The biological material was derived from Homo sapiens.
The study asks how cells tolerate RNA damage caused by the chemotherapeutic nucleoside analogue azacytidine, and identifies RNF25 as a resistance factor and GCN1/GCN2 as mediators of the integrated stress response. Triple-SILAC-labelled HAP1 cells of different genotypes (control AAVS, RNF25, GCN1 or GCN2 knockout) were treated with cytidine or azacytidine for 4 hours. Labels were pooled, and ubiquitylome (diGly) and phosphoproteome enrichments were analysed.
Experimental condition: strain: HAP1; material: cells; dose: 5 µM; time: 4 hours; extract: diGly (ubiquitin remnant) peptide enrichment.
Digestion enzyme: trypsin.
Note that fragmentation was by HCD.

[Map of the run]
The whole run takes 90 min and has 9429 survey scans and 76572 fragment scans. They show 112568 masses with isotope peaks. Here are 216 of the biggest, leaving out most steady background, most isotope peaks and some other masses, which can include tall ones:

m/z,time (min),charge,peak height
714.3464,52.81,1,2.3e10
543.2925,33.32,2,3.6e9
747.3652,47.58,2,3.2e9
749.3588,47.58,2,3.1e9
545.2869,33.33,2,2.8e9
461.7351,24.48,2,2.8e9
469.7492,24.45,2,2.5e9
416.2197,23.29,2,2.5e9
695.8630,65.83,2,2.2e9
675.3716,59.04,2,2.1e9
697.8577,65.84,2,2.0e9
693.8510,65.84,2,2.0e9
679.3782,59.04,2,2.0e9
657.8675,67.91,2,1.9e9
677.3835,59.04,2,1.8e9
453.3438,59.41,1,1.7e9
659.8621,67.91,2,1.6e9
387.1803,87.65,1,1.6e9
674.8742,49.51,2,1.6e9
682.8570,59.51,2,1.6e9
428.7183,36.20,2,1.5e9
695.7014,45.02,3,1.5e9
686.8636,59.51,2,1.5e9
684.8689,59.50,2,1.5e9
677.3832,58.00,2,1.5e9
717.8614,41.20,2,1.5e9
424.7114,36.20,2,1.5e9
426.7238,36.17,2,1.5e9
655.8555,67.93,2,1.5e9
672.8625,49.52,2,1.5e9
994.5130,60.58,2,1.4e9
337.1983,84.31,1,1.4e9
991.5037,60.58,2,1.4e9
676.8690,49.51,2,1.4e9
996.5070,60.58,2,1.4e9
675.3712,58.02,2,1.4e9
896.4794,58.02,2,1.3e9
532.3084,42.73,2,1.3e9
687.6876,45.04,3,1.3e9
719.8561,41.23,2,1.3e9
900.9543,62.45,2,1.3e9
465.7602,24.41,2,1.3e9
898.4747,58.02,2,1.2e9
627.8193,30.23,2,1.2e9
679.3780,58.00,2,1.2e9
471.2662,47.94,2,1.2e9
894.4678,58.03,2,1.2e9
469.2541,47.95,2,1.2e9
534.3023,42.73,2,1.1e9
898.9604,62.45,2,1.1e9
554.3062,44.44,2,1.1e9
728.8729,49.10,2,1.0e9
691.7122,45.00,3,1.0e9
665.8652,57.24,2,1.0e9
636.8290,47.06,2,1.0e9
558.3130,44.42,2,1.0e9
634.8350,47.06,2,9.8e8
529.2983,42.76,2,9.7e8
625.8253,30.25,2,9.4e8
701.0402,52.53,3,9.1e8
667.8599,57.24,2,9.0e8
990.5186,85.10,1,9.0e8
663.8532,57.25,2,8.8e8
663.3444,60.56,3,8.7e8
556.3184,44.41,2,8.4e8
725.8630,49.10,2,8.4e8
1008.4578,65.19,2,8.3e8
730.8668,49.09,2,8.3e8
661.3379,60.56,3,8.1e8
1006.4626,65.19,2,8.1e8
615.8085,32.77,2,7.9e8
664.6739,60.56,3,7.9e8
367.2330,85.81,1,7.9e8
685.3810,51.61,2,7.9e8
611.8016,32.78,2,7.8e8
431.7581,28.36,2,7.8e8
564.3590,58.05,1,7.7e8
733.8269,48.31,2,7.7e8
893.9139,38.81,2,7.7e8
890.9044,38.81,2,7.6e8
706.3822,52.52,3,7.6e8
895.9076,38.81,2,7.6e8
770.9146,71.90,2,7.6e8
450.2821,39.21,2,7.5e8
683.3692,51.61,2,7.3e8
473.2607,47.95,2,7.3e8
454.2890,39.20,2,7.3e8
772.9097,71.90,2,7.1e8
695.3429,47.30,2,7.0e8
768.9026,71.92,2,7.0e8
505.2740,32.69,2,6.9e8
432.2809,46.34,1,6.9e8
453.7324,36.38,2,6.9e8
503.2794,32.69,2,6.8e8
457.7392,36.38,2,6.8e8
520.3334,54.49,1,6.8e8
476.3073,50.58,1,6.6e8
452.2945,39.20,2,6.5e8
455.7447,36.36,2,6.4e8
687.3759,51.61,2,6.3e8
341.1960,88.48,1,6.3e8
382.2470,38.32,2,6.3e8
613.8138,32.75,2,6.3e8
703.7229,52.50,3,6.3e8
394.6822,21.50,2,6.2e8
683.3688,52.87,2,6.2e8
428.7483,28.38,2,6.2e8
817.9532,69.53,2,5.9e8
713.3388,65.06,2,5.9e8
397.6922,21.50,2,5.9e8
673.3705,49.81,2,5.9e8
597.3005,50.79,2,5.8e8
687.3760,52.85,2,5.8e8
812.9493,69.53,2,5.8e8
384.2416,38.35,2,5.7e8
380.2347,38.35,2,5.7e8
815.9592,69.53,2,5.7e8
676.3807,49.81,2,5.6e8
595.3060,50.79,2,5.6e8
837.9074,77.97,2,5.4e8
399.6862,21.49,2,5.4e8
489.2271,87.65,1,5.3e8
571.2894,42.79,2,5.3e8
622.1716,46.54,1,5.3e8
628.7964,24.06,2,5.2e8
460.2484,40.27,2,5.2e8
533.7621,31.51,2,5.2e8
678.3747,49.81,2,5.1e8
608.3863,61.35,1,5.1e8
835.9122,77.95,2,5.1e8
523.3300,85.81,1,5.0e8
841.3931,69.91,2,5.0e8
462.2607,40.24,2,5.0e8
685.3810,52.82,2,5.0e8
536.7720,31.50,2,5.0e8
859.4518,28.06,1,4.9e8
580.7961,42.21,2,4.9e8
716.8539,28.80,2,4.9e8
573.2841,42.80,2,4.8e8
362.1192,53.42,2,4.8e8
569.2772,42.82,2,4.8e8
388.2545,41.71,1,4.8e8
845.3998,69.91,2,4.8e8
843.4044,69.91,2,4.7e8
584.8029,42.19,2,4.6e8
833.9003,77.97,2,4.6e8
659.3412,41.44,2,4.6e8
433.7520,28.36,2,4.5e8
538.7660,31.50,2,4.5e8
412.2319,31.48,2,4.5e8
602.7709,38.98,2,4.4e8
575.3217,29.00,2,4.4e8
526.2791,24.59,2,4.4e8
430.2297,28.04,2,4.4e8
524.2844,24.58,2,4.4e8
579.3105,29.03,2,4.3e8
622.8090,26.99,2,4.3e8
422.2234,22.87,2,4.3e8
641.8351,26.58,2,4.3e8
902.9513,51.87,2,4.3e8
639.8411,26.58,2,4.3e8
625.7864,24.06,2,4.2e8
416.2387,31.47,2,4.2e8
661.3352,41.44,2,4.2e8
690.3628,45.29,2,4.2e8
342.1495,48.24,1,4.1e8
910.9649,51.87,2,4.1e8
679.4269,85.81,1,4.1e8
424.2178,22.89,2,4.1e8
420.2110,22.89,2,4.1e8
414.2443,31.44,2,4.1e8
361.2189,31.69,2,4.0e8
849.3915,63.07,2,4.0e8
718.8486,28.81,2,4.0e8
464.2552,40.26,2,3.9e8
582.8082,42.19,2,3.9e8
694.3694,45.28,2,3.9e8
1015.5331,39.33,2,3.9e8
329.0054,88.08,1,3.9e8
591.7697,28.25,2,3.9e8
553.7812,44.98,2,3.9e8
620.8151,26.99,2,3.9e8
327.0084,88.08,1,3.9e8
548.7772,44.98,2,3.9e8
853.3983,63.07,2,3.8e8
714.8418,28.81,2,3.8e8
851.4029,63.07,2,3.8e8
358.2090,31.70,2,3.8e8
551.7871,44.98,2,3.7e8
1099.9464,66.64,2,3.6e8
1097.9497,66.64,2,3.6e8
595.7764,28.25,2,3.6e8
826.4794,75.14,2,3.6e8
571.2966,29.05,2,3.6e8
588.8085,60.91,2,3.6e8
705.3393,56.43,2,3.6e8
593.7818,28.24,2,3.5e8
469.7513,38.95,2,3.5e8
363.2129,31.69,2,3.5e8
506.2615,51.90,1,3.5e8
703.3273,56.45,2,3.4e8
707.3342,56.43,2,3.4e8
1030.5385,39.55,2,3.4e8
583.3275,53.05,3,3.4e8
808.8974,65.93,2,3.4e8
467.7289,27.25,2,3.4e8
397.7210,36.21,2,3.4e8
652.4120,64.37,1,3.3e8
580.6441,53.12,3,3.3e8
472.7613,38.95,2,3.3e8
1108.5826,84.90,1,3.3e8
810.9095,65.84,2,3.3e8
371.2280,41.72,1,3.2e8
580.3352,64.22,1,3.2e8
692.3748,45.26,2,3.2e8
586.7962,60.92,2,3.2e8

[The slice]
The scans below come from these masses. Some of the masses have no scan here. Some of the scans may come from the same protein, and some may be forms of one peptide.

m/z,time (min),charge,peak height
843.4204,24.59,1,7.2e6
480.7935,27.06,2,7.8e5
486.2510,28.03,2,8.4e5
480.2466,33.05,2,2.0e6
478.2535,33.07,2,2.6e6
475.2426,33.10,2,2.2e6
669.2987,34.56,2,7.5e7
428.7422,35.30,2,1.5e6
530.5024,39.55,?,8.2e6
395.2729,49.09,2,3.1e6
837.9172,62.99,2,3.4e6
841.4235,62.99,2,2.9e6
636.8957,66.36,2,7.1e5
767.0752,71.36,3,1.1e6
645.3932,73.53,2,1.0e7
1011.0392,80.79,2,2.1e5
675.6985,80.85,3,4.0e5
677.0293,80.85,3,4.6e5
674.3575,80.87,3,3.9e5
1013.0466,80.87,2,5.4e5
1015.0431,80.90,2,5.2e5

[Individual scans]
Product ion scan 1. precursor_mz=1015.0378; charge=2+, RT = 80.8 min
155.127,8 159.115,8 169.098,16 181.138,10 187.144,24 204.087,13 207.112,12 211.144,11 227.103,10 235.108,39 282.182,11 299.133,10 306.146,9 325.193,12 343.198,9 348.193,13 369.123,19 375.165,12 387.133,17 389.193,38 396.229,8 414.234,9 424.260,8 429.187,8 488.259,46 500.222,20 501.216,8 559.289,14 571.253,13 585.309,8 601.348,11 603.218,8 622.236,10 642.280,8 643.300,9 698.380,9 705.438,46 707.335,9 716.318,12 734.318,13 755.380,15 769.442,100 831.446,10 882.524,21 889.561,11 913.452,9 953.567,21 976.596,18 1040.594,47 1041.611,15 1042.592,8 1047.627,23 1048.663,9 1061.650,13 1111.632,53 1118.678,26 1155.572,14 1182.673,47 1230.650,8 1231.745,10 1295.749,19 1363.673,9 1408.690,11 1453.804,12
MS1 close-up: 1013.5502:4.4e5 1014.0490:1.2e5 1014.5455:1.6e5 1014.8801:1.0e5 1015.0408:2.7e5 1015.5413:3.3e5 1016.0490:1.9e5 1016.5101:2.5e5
Assigned peaks: 155.13 y1, 169.10 int. PA, 207.11 a2, 211.14 int. LP, 235.11 b2, 282.18 int. ALP, 343.20 int. SALA, 348.19 b3, 369.12 int. C[+125.0477]SA-H2O, 387.13 int. C[+125.0477]SA, 389.19 y3, 488.26 y4, 500.22 int. AIC[+125.0477]S, 601.35 y5, 705.44 y7-CH4SO, 716.32 b6-H2O, 734.32 b6, 769.44 y7, 882.52 y8, 889.56 y9-CH4SO, 953.57 y9, 976.60 y10-CH4SO, 1040.59 y10, 1047.63 y11-CH4SO, 1111.63 y11, 1182.67 y12, 1231.75 y13-CH4SO, 1295.75 y13, 1453.80 y15
Match: YAIC[+125.0477]SALAASALPALVM[+15.9949]SK[+8.0142]
Conf.: 0.90
Competing matches: none
Source protein: Large ribosomal subunit protein uL4 (RPL4, P36578)

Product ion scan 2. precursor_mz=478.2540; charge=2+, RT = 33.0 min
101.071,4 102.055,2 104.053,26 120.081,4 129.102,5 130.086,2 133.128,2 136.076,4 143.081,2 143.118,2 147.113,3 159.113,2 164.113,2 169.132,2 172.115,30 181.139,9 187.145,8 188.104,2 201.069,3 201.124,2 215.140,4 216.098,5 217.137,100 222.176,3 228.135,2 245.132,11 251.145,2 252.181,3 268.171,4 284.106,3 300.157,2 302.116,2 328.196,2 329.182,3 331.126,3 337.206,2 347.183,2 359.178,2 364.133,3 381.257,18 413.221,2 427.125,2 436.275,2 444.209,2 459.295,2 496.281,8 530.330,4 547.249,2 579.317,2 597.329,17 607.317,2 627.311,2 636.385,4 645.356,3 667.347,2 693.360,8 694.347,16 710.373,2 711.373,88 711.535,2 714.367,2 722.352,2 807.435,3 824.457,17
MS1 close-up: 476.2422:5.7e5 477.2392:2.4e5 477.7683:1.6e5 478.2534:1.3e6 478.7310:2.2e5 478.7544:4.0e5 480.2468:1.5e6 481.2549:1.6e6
Assigned peaks: 104.05 imm. M, 164.11 y1-NH3, 181.14 y1, 188.10 int. NT-CO, 201.12 int. LS, 216.10 int. NT, 217.14 a2, 228.14 int. IN, 245.13 b2, 251.15 y2-NH3, 268.17 y2, 329.18 int. INT, 331.13 int. NTD, 347.18 y6-H2O++, 359.18 b3, 381.26 y3, 444.21 int. INTD, 496.28 y4, 579.32 y5-H2O, 597.33 y5, 693.36 y6-H2O, 694.35 y6-NH3, 711.37 y6, 807.44 y7-NH3, 824.46 y7
Match: MINTDLSR[+6.0201]
Conf.: 0.99
Competing matches: none
Source protein: Large ribosomal subunit protein uL4 (RPL4, P36578)

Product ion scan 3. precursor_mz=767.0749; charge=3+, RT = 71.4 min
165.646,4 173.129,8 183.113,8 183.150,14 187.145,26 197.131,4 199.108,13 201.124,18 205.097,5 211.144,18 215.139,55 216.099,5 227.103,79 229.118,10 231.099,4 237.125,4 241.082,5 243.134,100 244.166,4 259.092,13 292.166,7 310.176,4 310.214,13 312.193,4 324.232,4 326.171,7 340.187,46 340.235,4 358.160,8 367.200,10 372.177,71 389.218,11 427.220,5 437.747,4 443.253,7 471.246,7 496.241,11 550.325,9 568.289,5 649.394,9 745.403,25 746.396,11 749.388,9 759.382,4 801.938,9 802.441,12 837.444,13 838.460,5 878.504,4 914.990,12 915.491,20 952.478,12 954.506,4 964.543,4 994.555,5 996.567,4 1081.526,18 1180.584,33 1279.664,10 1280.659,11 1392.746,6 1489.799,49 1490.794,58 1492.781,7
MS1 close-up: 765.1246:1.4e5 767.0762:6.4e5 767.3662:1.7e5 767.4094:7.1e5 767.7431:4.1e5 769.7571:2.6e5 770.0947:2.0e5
Assigned peaks: 183.15 int. LP-CO, 197.13 int. VP, 199.11 int. PE-CO, 201.12 int. EV-CO, 211.14 int. LP, 215.14 a2, 227.10 int. PE, 229.12 int. EV, 231.10 int. EE-CO, 241.08 int. EE-H2O, 243.13 b2, 259.09 int. EE, 292.17 y2-H2O, 310.18 y2, 310.21 int. PLV, 324.23 int. LPL, 326.17 int. EVP, 340.19 int. PEL, 358.16 int. EEV, 367.20 y3, 372.18 b3, 443.25 a4, 471.25 b4, 496.24 y4, 550.33 int. PELPL, 568.29 b5, 649.39 int. PELPLV, 745.40 y12++, 801.94 y13++, 802.44 y13++ 13C, 837.44 y6, 914.99 y15++, 915.49 y15++ 13C, 952.48 y7, 1081.53 y8, 1180.58 y9, 1279.66 y10, 1280.66 y10 13C, 1392.75 y11, 1489.80 y12, 1490.79 y12 13C
Match: IEEVPELPLVVEDK[+114.0429]VEGYK
Conf.: 0.99
Competing matches: none
Source protein: Large ribosomal subunit protein uL4 (RPL4, P36578)

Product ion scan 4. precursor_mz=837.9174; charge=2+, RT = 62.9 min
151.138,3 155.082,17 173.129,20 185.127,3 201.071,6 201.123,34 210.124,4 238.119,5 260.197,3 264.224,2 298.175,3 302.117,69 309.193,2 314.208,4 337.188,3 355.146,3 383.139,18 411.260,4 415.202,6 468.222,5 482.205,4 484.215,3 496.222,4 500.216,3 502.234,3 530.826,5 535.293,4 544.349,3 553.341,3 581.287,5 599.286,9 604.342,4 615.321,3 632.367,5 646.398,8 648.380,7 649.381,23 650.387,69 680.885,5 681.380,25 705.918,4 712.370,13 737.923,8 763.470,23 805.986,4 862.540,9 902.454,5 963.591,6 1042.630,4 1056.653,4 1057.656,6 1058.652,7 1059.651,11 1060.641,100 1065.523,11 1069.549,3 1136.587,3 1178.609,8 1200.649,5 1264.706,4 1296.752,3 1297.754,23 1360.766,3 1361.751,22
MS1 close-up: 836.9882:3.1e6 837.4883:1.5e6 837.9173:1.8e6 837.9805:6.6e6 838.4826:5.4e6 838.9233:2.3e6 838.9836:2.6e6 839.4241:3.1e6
Assigned peaks: 155.08 b2, 260.20 y2, 355.15 a3, 383.14 b3, 496.22 b4, 544.35 y5, 902.45 y8, 1065.52 y9, 1178.61 y10
Match: GPC[+125.0477]IIYNEDNGIIK selected as M+1
Conf.: 0.85
Competing matches: none
Source protein: Large ribosomal subunit protein uL4 (RPL4, P36578)

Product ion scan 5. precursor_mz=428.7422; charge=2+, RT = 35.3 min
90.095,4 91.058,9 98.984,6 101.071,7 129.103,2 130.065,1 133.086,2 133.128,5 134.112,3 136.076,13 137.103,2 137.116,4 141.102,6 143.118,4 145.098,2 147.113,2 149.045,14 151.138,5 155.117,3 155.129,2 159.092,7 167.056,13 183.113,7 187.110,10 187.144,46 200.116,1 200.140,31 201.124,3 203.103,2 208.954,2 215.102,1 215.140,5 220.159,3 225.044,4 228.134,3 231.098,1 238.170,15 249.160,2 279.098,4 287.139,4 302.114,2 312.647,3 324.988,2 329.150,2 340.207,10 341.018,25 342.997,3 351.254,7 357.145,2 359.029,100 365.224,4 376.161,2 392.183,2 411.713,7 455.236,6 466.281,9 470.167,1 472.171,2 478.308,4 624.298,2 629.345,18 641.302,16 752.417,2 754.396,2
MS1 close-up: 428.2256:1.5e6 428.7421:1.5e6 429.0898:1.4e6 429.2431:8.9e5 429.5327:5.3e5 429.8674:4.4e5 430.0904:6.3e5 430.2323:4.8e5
Assigned peaks: 133.13 y1-H2O, 134.11 y1-NH3, 136.08 imm. Y, 151.14 y1, 200.14 a2, 220.16 y2-H2O, 228.13 b2, 238.17 y2, 351.25 y3, 392.18 int. IYD, 466.28 y4, 629.35 y5
Match: NIYDISK[+4.0251]
Conf.: 0.99
Competing matches: none
Source protein: Metastasis-associated protein MTA1 (MTA1, Q13330)

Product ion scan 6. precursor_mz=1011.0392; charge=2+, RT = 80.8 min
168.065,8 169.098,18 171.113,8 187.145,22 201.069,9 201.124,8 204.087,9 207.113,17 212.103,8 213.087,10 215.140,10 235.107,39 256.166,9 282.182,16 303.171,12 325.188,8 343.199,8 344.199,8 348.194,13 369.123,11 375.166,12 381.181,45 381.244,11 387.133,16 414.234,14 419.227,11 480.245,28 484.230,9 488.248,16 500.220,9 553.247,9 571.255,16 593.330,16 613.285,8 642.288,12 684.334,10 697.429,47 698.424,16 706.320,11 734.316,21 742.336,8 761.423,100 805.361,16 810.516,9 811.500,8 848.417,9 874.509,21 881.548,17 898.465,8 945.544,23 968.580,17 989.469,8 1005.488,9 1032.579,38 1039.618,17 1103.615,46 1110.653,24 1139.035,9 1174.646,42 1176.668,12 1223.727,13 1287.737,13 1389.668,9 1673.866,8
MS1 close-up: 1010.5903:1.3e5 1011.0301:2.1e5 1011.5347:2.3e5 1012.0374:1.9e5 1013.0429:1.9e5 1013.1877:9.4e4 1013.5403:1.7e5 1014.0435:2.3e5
Against scan 1, this peptide measures about 8.00 Da lighter. The peaks in common include that scan's b2, b3 and b6. Shifted by that mass: scan 1's y8 to 874.51, y10 to 1032.58, y11 to 1103.62, y13 to 1287.74.
Assigned peaks: 169.10 int. PA, 207.11 a2, 235.11 b2, 256.17 int. ALA, 282.18 int. ALP, 343.20 int. SALA, 348.19 b3, 369.12 int. C[+125.0477]SA-H2O, 381.18 y3, 387.13 int. C[+125.0477]SA, 480.25 y4, 500.22 int. AIC[+125.0477]S, 593.33 y5, 697.43 y7-CH4SO, 706.32 a6, 734.32 b6, 761.42 y7, 874.51 y8, 881.55 y9-CH4SO, 945.54 y9, 968.58 y10-CH4SO, 989.47 b9, 1032.58 y10, 1039.62 y11-CH4SO, 1103.62 y11, 1110.65 y12-CH4SO, 1174.65 y12, 1287.74 y13, 1673.87 y16
Match: YAIC[+125.0477]SALAASALPALVM[+15.9949]SK
Conf.: 0.90
Competing matches: none
Source protein: Large ribosomal subunit protein uL4 (RPL4, P36578)

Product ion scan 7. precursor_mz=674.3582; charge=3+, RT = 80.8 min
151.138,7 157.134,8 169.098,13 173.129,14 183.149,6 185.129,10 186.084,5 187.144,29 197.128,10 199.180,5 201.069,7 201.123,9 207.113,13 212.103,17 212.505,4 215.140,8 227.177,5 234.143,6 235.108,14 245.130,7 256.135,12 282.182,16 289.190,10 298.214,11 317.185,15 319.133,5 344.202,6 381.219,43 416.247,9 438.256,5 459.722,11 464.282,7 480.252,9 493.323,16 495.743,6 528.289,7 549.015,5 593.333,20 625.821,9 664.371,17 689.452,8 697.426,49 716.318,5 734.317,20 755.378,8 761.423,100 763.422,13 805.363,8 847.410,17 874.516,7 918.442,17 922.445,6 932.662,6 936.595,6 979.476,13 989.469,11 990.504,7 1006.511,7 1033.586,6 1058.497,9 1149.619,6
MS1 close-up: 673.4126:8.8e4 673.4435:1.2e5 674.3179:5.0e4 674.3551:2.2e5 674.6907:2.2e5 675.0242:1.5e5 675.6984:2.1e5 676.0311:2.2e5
The same neutral mass as scan 6, at another charge and at about the same time. Recurring here: scan 6's b2, b6, b9, y4, y5, y7 and y8.
Assigned peaks: 157.13 int. AI-CO, 169.10 int. PA, 185.13 int. AI, 207.11 a2, 234.14 y2, 235.11 b2, 282.18 int. ALP, 317.19 y3-CH4SO, 381.22 y7++, 480.25 y4, 528.29 int. PALVM[+15.9949], 593.33 y5, 664.37 y6, 697.43 y7-CH4SO, 716.32 b6-H2O, 734.32 b6, 761.42 y7, 847.41 b7, 874.52 y8, 918.44 b8, 989.47 b9, 1058.50 b10-H2O
Match: YAIC[+125.0477]SALAASALPALVM[+15.9949]SK
Conf.: 0.90
Competing matches: none
Source protein: Large ribosomal subunit protein uL4 (RPL4, P36578)

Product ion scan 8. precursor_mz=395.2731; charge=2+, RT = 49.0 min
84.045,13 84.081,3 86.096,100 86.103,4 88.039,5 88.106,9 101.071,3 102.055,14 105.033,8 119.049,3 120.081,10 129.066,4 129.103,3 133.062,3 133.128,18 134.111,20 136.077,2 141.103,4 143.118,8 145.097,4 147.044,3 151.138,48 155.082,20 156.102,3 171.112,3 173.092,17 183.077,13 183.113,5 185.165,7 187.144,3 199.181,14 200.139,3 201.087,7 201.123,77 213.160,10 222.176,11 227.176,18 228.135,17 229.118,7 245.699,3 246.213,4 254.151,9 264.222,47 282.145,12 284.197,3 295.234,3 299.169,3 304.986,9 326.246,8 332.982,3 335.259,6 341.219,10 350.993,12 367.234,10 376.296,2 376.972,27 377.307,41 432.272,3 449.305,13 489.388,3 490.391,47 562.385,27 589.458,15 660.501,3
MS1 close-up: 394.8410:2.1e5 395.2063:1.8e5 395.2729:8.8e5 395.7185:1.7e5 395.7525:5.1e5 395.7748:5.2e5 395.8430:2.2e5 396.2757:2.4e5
Assigned peaks: 84.05 imm. E-H2O, 86.10 imm. L/I, 102.06 a1, 133.13 y1-H2O, 134.11 y1-NH3, 143.12 int. AV-CO, 151.14 y1, 171.11 int. AV, 173.09 a2, 183.08 b2-H2O, 185.17 int. VL-CO, 199.18 int. LL-CO, 201.09 b2, 213.16 int. VL, 227.18 int. LL, 245.70 y4++, 246.21 y2-H2O, 264.22 y2, 282.15 b3-H2O, 284.20 int. AVL, 295.23 y5++, 326.25 int. VLL, 377.31 y3, 490.39 y4, 589.46 y5, 660.50 y6
Match: EAVLLLK[+4.0251]
Conf.: 0.99
Competing matches: none
Source protein: Large ribosomal subunit protein uL4 (RPL4, P36578)

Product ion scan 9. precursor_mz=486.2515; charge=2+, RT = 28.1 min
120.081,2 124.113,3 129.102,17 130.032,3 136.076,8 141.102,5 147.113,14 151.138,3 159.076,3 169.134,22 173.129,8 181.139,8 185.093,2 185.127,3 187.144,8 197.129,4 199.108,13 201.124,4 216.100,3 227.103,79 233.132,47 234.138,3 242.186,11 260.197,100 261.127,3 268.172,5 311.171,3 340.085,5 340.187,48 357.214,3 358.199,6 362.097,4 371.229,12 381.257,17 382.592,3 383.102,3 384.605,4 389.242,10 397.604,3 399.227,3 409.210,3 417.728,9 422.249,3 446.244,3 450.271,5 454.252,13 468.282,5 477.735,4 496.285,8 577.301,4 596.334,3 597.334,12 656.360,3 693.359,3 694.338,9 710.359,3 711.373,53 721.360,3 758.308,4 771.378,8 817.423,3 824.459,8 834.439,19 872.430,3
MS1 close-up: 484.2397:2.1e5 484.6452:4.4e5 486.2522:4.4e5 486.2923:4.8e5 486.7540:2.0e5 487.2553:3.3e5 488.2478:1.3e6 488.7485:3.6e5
Relative to scan 2, the neutral mass is about 16.00 Da heavier. Shared peaks include scan 2's y1, y2, y3, y4, y5, y6 and y7. Moved by the same mass: scan 2's b2 to 261.13.
Assigned peaks: 181.14 y1, 197.13 b2-CH4SO, 233.13 a2, 261.13 b2, 268.17 y2, 311.17 b3-CH4SO, 381.26 y3, 454.25 precursor-CH4SO++, 477.74 precursor-NH3++, 496.29 y4, 597.33 y5, 693.36 y6-H2O, 711.37 y6, 824.46 y7
Match: M[+15.9949]INTDLSR[+6.0201]
Conf.: 0.99
Competing matches: none
Source protein: Large ribosomal subunit protein uL4 (RPL4, P36578)

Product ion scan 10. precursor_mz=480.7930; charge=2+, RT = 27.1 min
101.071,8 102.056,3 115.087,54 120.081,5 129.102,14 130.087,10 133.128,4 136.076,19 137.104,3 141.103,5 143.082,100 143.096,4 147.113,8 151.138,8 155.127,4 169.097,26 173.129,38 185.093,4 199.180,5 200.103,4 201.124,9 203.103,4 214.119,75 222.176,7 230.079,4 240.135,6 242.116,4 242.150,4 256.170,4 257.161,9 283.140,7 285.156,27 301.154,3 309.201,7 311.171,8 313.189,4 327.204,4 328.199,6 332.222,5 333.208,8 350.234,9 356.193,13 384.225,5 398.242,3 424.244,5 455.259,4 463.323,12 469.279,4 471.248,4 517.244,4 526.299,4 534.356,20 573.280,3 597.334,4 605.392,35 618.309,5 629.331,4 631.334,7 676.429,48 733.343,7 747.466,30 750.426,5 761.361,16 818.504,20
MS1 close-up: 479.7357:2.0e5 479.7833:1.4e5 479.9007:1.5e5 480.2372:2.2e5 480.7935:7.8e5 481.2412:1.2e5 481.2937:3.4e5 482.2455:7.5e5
Assigned peaks: 101.07 imm. Q, 115.09 a2, 133.13 y1-H2O, 143.08 b2, 151.14 y1, 200.10 int. QA, 214.12 b3, 222.18 y2, 242.15 int. LQ, 257.16 a4, 285.16 b4, 313.19 int. ALQ, 327.20 int. AAAL, 328.20 a5, 332.22 y3-H2O, 333.21 y3-NH3, 350.23 y3, 356.19 b5, 384.23 int. AALQ, 463.32 y4, 534.36 y5, 605.39 y6, 676.43 y7, 747.47 y8, 818.50 y9
Match: AAAAAAALQAK[+4.0251]
Conf.: 0.99
Competing matches: none
Source protein: Large ribosomal subunit protein uL4 (RPL4, P36578)

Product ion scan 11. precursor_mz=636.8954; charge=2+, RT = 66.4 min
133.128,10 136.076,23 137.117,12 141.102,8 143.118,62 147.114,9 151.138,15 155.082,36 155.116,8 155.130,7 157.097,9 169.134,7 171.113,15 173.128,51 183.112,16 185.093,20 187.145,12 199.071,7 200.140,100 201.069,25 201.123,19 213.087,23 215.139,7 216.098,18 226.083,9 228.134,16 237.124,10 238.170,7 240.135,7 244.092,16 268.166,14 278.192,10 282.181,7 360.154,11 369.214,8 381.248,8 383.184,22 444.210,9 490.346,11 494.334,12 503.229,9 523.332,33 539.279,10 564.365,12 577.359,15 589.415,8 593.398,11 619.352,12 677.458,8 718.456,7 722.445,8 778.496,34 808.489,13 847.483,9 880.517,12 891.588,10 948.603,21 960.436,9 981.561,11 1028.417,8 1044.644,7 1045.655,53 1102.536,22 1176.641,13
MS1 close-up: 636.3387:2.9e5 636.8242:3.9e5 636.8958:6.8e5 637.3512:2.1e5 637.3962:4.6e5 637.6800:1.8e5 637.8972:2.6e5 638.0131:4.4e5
Assigned peaks: 133.13 y1-H2O, 151.14 y1, 200.14 a2, 228.13 b2, 238.17 y2, 268.17 int. IPG, 369.21 int. PGIT, 381.25 int. IPGI, 523.33 y10++, 564.37 y5, 677.46 y6, 778.50 y7, 891.59 y8, 948.60 y9, 1045.66 y10
Match: NIPGITLLNVSK[+4.0251]
Conf.: 0.99
Competing matches: none
Source protein: Large ribosomal subunit protein uL4 (RPL4, P36578)

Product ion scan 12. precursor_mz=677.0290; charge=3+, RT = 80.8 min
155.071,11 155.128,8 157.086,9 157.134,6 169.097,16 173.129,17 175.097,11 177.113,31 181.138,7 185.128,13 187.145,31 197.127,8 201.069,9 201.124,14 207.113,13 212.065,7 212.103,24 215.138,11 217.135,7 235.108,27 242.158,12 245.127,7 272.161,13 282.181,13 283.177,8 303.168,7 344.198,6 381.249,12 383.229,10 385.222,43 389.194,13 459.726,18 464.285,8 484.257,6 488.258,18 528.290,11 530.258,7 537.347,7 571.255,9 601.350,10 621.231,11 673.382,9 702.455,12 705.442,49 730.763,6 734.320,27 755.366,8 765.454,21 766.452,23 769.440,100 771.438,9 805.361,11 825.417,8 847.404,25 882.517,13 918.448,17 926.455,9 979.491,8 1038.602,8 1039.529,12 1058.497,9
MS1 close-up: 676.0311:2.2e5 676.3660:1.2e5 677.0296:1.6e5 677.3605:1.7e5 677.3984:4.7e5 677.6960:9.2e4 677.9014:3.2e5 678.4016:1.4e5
The same neutral mass as scan 1, in a different charge state and at about the same time. Recurring here: that scan's b2, b6, y1, y3, y4, y5, y7 and y8.
Assigned peaks: 155.13 y1, 207.11 a2, 235.11 b2, 242.16 y2, 272.16 int. SAL, 282.18 int. ALP, 381.25 int. PALV, 385.22 y7++, 389.19 y3, 488.26 y4, 528.29 int. PALVM[+15.9949], 537.35 y5-CH4SO, 601.35 y5, 705.44 y7-CH4SO, 734.32 b6, 769.44 y7, 847.40 b7, 882.52 y8, 918.45 b8, 1058.50 b10-H2O
Match: YAIC[+125.0477]SALAASALPALVM[+15.9949]SK[+8.0142]
Conf.: 0.90
Competing matches: none
Source protein: Large ribosomal subunit protein uL4 (RPL4, P36578)

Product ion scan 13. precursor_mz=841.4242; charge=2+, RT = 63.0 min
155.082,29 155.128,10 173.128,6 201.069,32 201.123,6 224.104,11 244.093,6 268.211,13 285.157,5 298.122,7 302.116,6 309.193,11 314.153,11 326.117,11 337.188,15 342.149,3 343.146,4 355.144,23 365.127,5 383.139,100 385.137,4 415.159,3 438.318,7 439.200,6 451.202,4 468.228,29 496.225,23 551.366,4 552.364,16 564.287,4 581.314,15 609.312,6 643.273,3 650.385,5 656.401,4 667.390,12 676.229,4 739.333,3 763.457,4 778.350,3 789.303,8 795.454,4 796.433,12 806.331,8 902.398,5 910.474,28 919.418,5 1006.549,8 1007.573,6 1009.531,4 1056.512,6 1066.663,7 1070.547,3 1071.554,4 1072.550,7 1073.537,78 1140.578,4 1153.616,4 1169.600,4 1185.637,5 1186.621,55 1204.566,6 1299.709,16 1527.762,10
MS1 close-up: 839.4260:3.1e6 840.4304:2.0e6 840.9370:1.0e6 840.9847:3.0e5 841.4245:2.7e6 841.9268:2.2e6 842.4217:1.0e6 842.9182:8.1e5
Assigned peaks: 155.08 b2, 155.13 y1, 244.09 int. NE, 268.21 y2, 285.16 int. NGI, 298.12 int. PC[+125.0477]-CO, 314.15 int. C[+125.0477]I-CO, 326.12 int. PC[+125.0477], 342.15 int. C[+125.0477]I, 355.14 a3, 365.13 b3-H2O, 383.14 b3, 438.32 y4, 439.20 int. PC[+125.0477]I, 468.23 a4, 496.23 b4, 552.36 y5, 581.31 a5, 609.31 b5, 667.39 y6, 796.43 y7, 910.47 y8, 1056.51 y9-NH3, 1073.54 y9, 1169.60 y10-NH3, 1186.62 y10, 1299.71 y11, 1527.76 y12
Match: GPC[+125.0477]IIYNEDNGIIK[+8.0142]
Conf.: 0.90
Competing matches: none
Source protein: Large ribosomal subunit protein uL4 (RPL4, P36578)

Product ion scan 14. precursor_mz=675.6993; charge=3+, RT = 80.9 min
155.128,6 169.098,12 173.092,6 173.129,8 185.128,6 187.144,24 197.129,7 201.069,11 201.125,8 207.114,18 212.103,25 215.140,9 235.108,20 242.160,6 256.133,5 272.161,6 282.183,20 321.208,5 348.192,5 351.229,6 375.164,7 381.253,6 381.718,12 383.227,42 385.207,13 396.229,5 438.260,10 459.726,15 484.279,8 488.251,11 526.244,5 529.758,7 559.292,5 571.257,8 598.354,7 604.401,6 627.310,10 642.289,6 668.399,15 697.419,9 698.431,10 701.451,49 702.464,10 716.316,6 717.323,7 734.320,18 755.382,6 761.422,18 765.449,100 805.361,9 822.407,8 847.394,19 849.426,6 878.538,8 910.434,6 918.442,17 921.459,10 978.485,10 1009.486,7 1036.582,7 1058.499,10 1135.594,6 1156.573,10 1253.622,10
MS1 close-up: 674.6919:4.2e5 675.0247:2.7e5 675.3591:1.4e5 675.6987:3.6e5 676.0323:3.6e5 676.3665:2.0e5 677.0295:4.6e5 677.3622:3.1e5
Relative to scan 6, the neutral mass is about 4.01 Da heavier. Shared peaks include scan 6's b2, b3 and b6. Shifted by that mass: that scan's y7 to 765.45, y8 to 878.54.
Assigned peaks: 207.11 a2, 235.11 b2, 272.16 int. SAL, 282.18 int. ALP, 321.21 y3-CH4SO, 348.19 b3, 351.23 y7-CH4SO++, 381.25 int. PALV, 383.23 y7++, 385.21 y3, 484.28 y4, 604.40 y6-CH4SO, 668.40 y6, 701.45 y7-CH4SO, 716.32 b6-H2O, 734.32 b6, 765.45 y7, 847.39 b7, 878.54 y8, 918.44 b8, 1058.50 b10-H2O
Match: YAIC[+125.0477]SALAASALPALVM[+15.9949]SK[+4.0251]
Conf.: 0.90
Competing matches: none
Source protein: Large ribosomal subunit protein uL4 (RPL4, P36578)

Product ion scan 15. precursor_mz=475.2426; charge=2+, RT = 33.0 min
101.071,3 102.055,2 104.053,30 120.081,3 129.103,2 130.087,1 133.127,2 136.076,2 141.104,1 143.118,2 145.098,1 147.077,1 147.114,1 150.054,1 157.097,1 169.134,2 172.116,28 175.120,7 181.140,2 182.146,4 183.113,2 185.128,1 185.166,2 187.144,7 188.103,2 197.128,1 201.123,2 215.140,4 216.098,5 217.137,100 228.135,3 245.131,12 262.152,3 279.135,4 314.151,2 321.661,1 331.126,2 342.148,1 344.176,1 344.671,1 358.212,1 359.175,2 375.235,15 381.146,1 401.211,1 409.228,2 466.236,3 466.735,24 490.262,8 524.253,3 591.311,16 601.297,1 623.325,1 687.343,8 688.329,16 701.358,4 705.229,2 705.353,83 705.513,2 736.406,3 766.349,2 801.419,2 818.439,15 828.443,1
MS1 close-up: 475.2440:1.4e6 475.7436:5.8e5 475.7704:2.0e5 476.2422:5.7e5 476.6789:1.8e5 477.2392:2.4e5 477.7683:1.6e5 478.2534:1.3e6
Compared with scan 2, this peptide measures about 6.02 Da lighter. The peaks in common include scan 2's b2 and b3. Shifted by that mass: that scan's y1 to 175.12, y2 to 262.15, y3 to 375.24, y4 to 490.26, y5 to 591.31.
Assigned peaks: 104.05 imm. M, 175.12 y1, 183.11 int. LS-H2O, 188.10 int. NT-CO, 201.12 int. LS, 216.10 int. NT, 217.14 a2, 228.14 int. IN, 245.13 b2, 262.15 y2, 331.13 int. NTD, 342.15 b3-NH3, 344.18 y6-H2O++, 344.67 y6-NH3++, 358.21 y3-NH3, 359.18 b3, 375.24 y3, 401.21 y7-NH3++, 466.24 precursor-H2O++, 466.74 precursor-NH3++, 490.26 y4, 591.31 y5, 687.34 y6-H2O, 688.33 b6, 705.35 y6, 801.42 y7-NH3, 818.44 y7
Match: MINTDLSR
Conf.: 0.99
Competing matches: none
Source protein: Large ribosomal subunit protein uL4 (RPL4, P36578)

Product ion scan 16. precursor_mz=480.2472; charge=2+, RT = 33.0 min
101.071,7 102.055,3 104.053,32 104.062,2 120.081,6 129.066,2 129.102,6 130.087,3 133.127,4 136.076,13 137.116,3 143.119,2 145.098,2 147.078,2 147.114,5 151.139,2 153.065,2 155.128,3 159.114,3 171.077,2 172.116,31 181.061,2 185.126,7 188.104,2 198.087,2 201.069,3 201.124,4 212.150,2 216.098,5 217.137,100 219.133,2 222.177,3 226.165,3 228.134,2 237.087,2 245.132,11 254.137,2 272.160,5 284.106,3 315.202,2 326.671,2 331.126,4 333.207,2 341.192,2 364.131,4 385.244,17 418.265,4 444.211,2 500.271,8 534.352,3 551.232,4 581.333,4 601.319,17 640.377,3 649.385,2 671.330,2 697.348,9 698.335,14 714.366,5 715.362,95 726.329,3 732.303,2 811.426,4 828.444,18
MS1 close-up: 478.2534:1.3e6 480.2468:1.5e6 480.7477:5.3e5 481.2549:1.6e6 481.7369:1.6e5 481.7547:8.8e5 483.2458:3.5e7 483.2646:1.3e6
Against scan 15, the neutral mass is about 10.01 Da heavier. Shared peaks include that scan's b2. Moved by the same mass: scan 15's y1 to 185.13, y2 to 272.16, y3 to 385.24, y4 to 500.27, y5 to 601.32.
Assigned peaks: 104.05 imm. M, 185.13 y1, 188.10 int. NT-CO, 198.09 int. NT-H2O, 201.12 int. LS, 216.10 int. NT, 217.14 a2, 228.13 int. IN, 245.13 b2, 272.16 y2, 331.13 int. NTD, 385.24 y3, 444.21 int. INTD, 500.27 y4, 601.32 y5, 697.35 y6-H2O, 698.34 y6-NH3, 715.36 y6, 811.43 y7-NH3, 828.44 y7
Match: MINTDLSR[+10.0083]
Conf.: 0.99
Competing matches: none
Source protein: Large ribosomal subunit protein uL4 (RPL4, P36578)

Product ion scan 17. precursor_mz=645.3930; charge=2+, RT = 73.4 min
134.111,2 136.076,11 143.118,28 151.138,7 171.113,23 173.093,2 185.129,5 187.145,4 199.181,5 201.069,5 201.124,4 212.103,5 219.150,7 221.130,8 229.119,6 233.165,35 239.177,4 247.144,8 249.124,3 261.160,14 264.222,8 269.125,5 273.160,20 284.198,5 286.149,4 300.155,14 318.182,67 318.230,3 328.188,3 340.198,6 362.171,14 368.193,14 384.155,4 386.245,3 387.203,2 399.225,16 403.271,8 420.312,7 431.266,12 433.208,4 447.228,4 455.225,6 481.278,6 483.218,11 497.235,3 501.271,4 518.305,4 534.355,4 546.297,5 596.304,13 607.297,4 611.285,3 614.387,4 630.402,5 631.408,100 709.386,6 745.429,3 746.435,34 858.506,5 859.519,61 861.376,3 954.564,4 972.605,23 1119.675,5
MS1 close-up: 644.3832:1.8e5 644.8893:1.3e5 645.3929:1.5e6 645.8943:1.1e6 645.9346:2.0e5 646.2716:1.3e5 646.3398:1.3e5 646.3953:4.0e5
Assigned peaks: none
Match: unidentified

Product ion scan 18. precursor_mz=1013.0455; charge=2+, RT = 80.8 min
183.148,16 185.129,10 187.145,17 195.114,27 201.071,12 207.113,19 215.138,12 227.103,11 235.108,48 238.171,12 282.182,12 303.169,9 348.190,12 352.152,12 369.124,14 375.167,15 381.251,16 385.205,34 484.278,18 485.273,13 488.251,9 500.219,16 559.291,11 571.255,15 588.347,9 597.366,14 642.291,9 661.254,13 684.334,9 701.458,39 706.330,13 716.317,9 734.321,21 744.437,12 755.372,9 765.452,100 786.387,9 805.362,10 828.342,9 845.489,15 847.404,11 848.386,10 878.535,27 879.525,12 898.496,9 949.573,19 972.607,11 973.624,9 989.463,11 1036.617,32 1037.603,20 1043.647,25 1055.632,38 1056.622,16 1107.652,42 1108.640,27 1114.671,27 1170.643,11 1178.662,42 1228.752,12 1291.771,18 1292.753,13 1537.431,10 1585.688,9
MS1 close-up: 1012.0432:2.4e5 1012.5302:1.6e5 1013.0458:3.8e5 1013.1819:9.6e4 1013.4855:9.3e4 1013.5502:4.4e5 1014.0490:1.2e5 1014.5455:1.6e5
Same neutral mass as scan 14, in a different charge state and at about the same time. Shared peaks include scan 14's b2, b3, b6, b7, y3, y4, y7 and y8.
Assigned peaks: 185.13 int. AI, 207.11 a2, 235.11 b2, 238.17 y2, 282.18 int. ALP, 348.19 b3, 381.25 int. PALV, 385.21 y3, 484.28 y4, 500.22 int. AIC[+125.0477]S, 597.37 y5, 706.33 a6, 716.32 b6-H2O, 734.32 b6, 765.45 y7, 847.40 b7, 878.54 y8, 949.57 y9, 972.61 y10-CH4SO, 989.46 b9, 1036.62 y10, 1043.65 y11-CH4SO, 1107.65 y11, 1178.66 y12, 1291.77 y13
Match: YAIC[+125.0477]SALAASALPALVM[+15.9949]SK[+4.0251]
Conf.: 0.90
Competing matches: none
Source protein: Large ribosomal subunit protein uL4 (RPL4, P36578)

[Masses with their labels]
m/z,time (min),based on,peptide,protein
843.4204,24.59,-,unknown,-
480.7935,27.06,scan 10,AAAAAAALQAK[+4.0251],RPL4
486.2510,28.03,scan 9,M[+15.9949]INTDLSR[+6.0201],RPL4
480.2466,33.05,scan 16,MINTDLSR[+10.0083],RPL4
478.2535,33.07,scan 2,MINTDLSR[+6.0201],RPL4
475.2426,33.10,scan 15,MINTDLSR,RPL4
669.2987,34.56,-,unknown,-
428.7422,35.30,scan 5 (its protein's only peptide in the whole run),NIYDISK[+4.0251],MTA1 (rests on one peptide)
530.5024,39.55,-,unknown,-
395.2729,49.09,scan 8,EAVLLLK[+4.0251],RPL4
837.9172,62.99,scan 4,GPC[+125.0477]IIYNEDNGIIK selected as M+1,RPL4
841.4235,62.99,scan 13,GPC[+125.0477]IIYNEDNGIIK[+8.0142],RPL4
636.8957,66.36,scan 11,NIPGITLLNVSK[+4.0251],RPL4
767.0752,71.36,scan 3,IEEVPELPLVVEDK[+114.0429]VEGYK,RPL4
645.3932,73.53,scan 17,unknown,-
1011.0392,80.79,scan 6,YAIC[+125.0477]SALAASALPALVM[+15.9949]SK,RPL4
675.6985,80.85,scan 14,YAIC[+125.0477]SALAASALPALVM[+15.9949]SK[+4.0251],RPL4
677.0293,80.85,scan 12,YAIC[+125.0477]SALAASALPALVM[+15.9949]SK[+8.0142],RPL4
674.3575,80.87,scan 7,YAIC[+125.0477]SALAASALPALVM[+15.9949]SK,RPL4
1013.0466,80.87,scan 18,YAIC[+125.0477]SALAASALPALVM[+15.9949]SK[+4.0251],RPL4
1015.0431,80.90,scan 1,YAIC[+125.0477]SALAASALPALVM[+15.9949]SK[+8.0142],RPL4

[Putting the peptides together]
- Scans 1, 2, 3, 4, 6, 7, 8, 9, 10, 11, 12, 13, 14, 15, 16 and 18: 7 peptides of Large ribosomal subunit protein uL4 (RPL4, P36578). These scans cover residues 122-140, 144-162, 166-172, 206-219, 223-234, 284-291 and 354-364 of its 427 residues.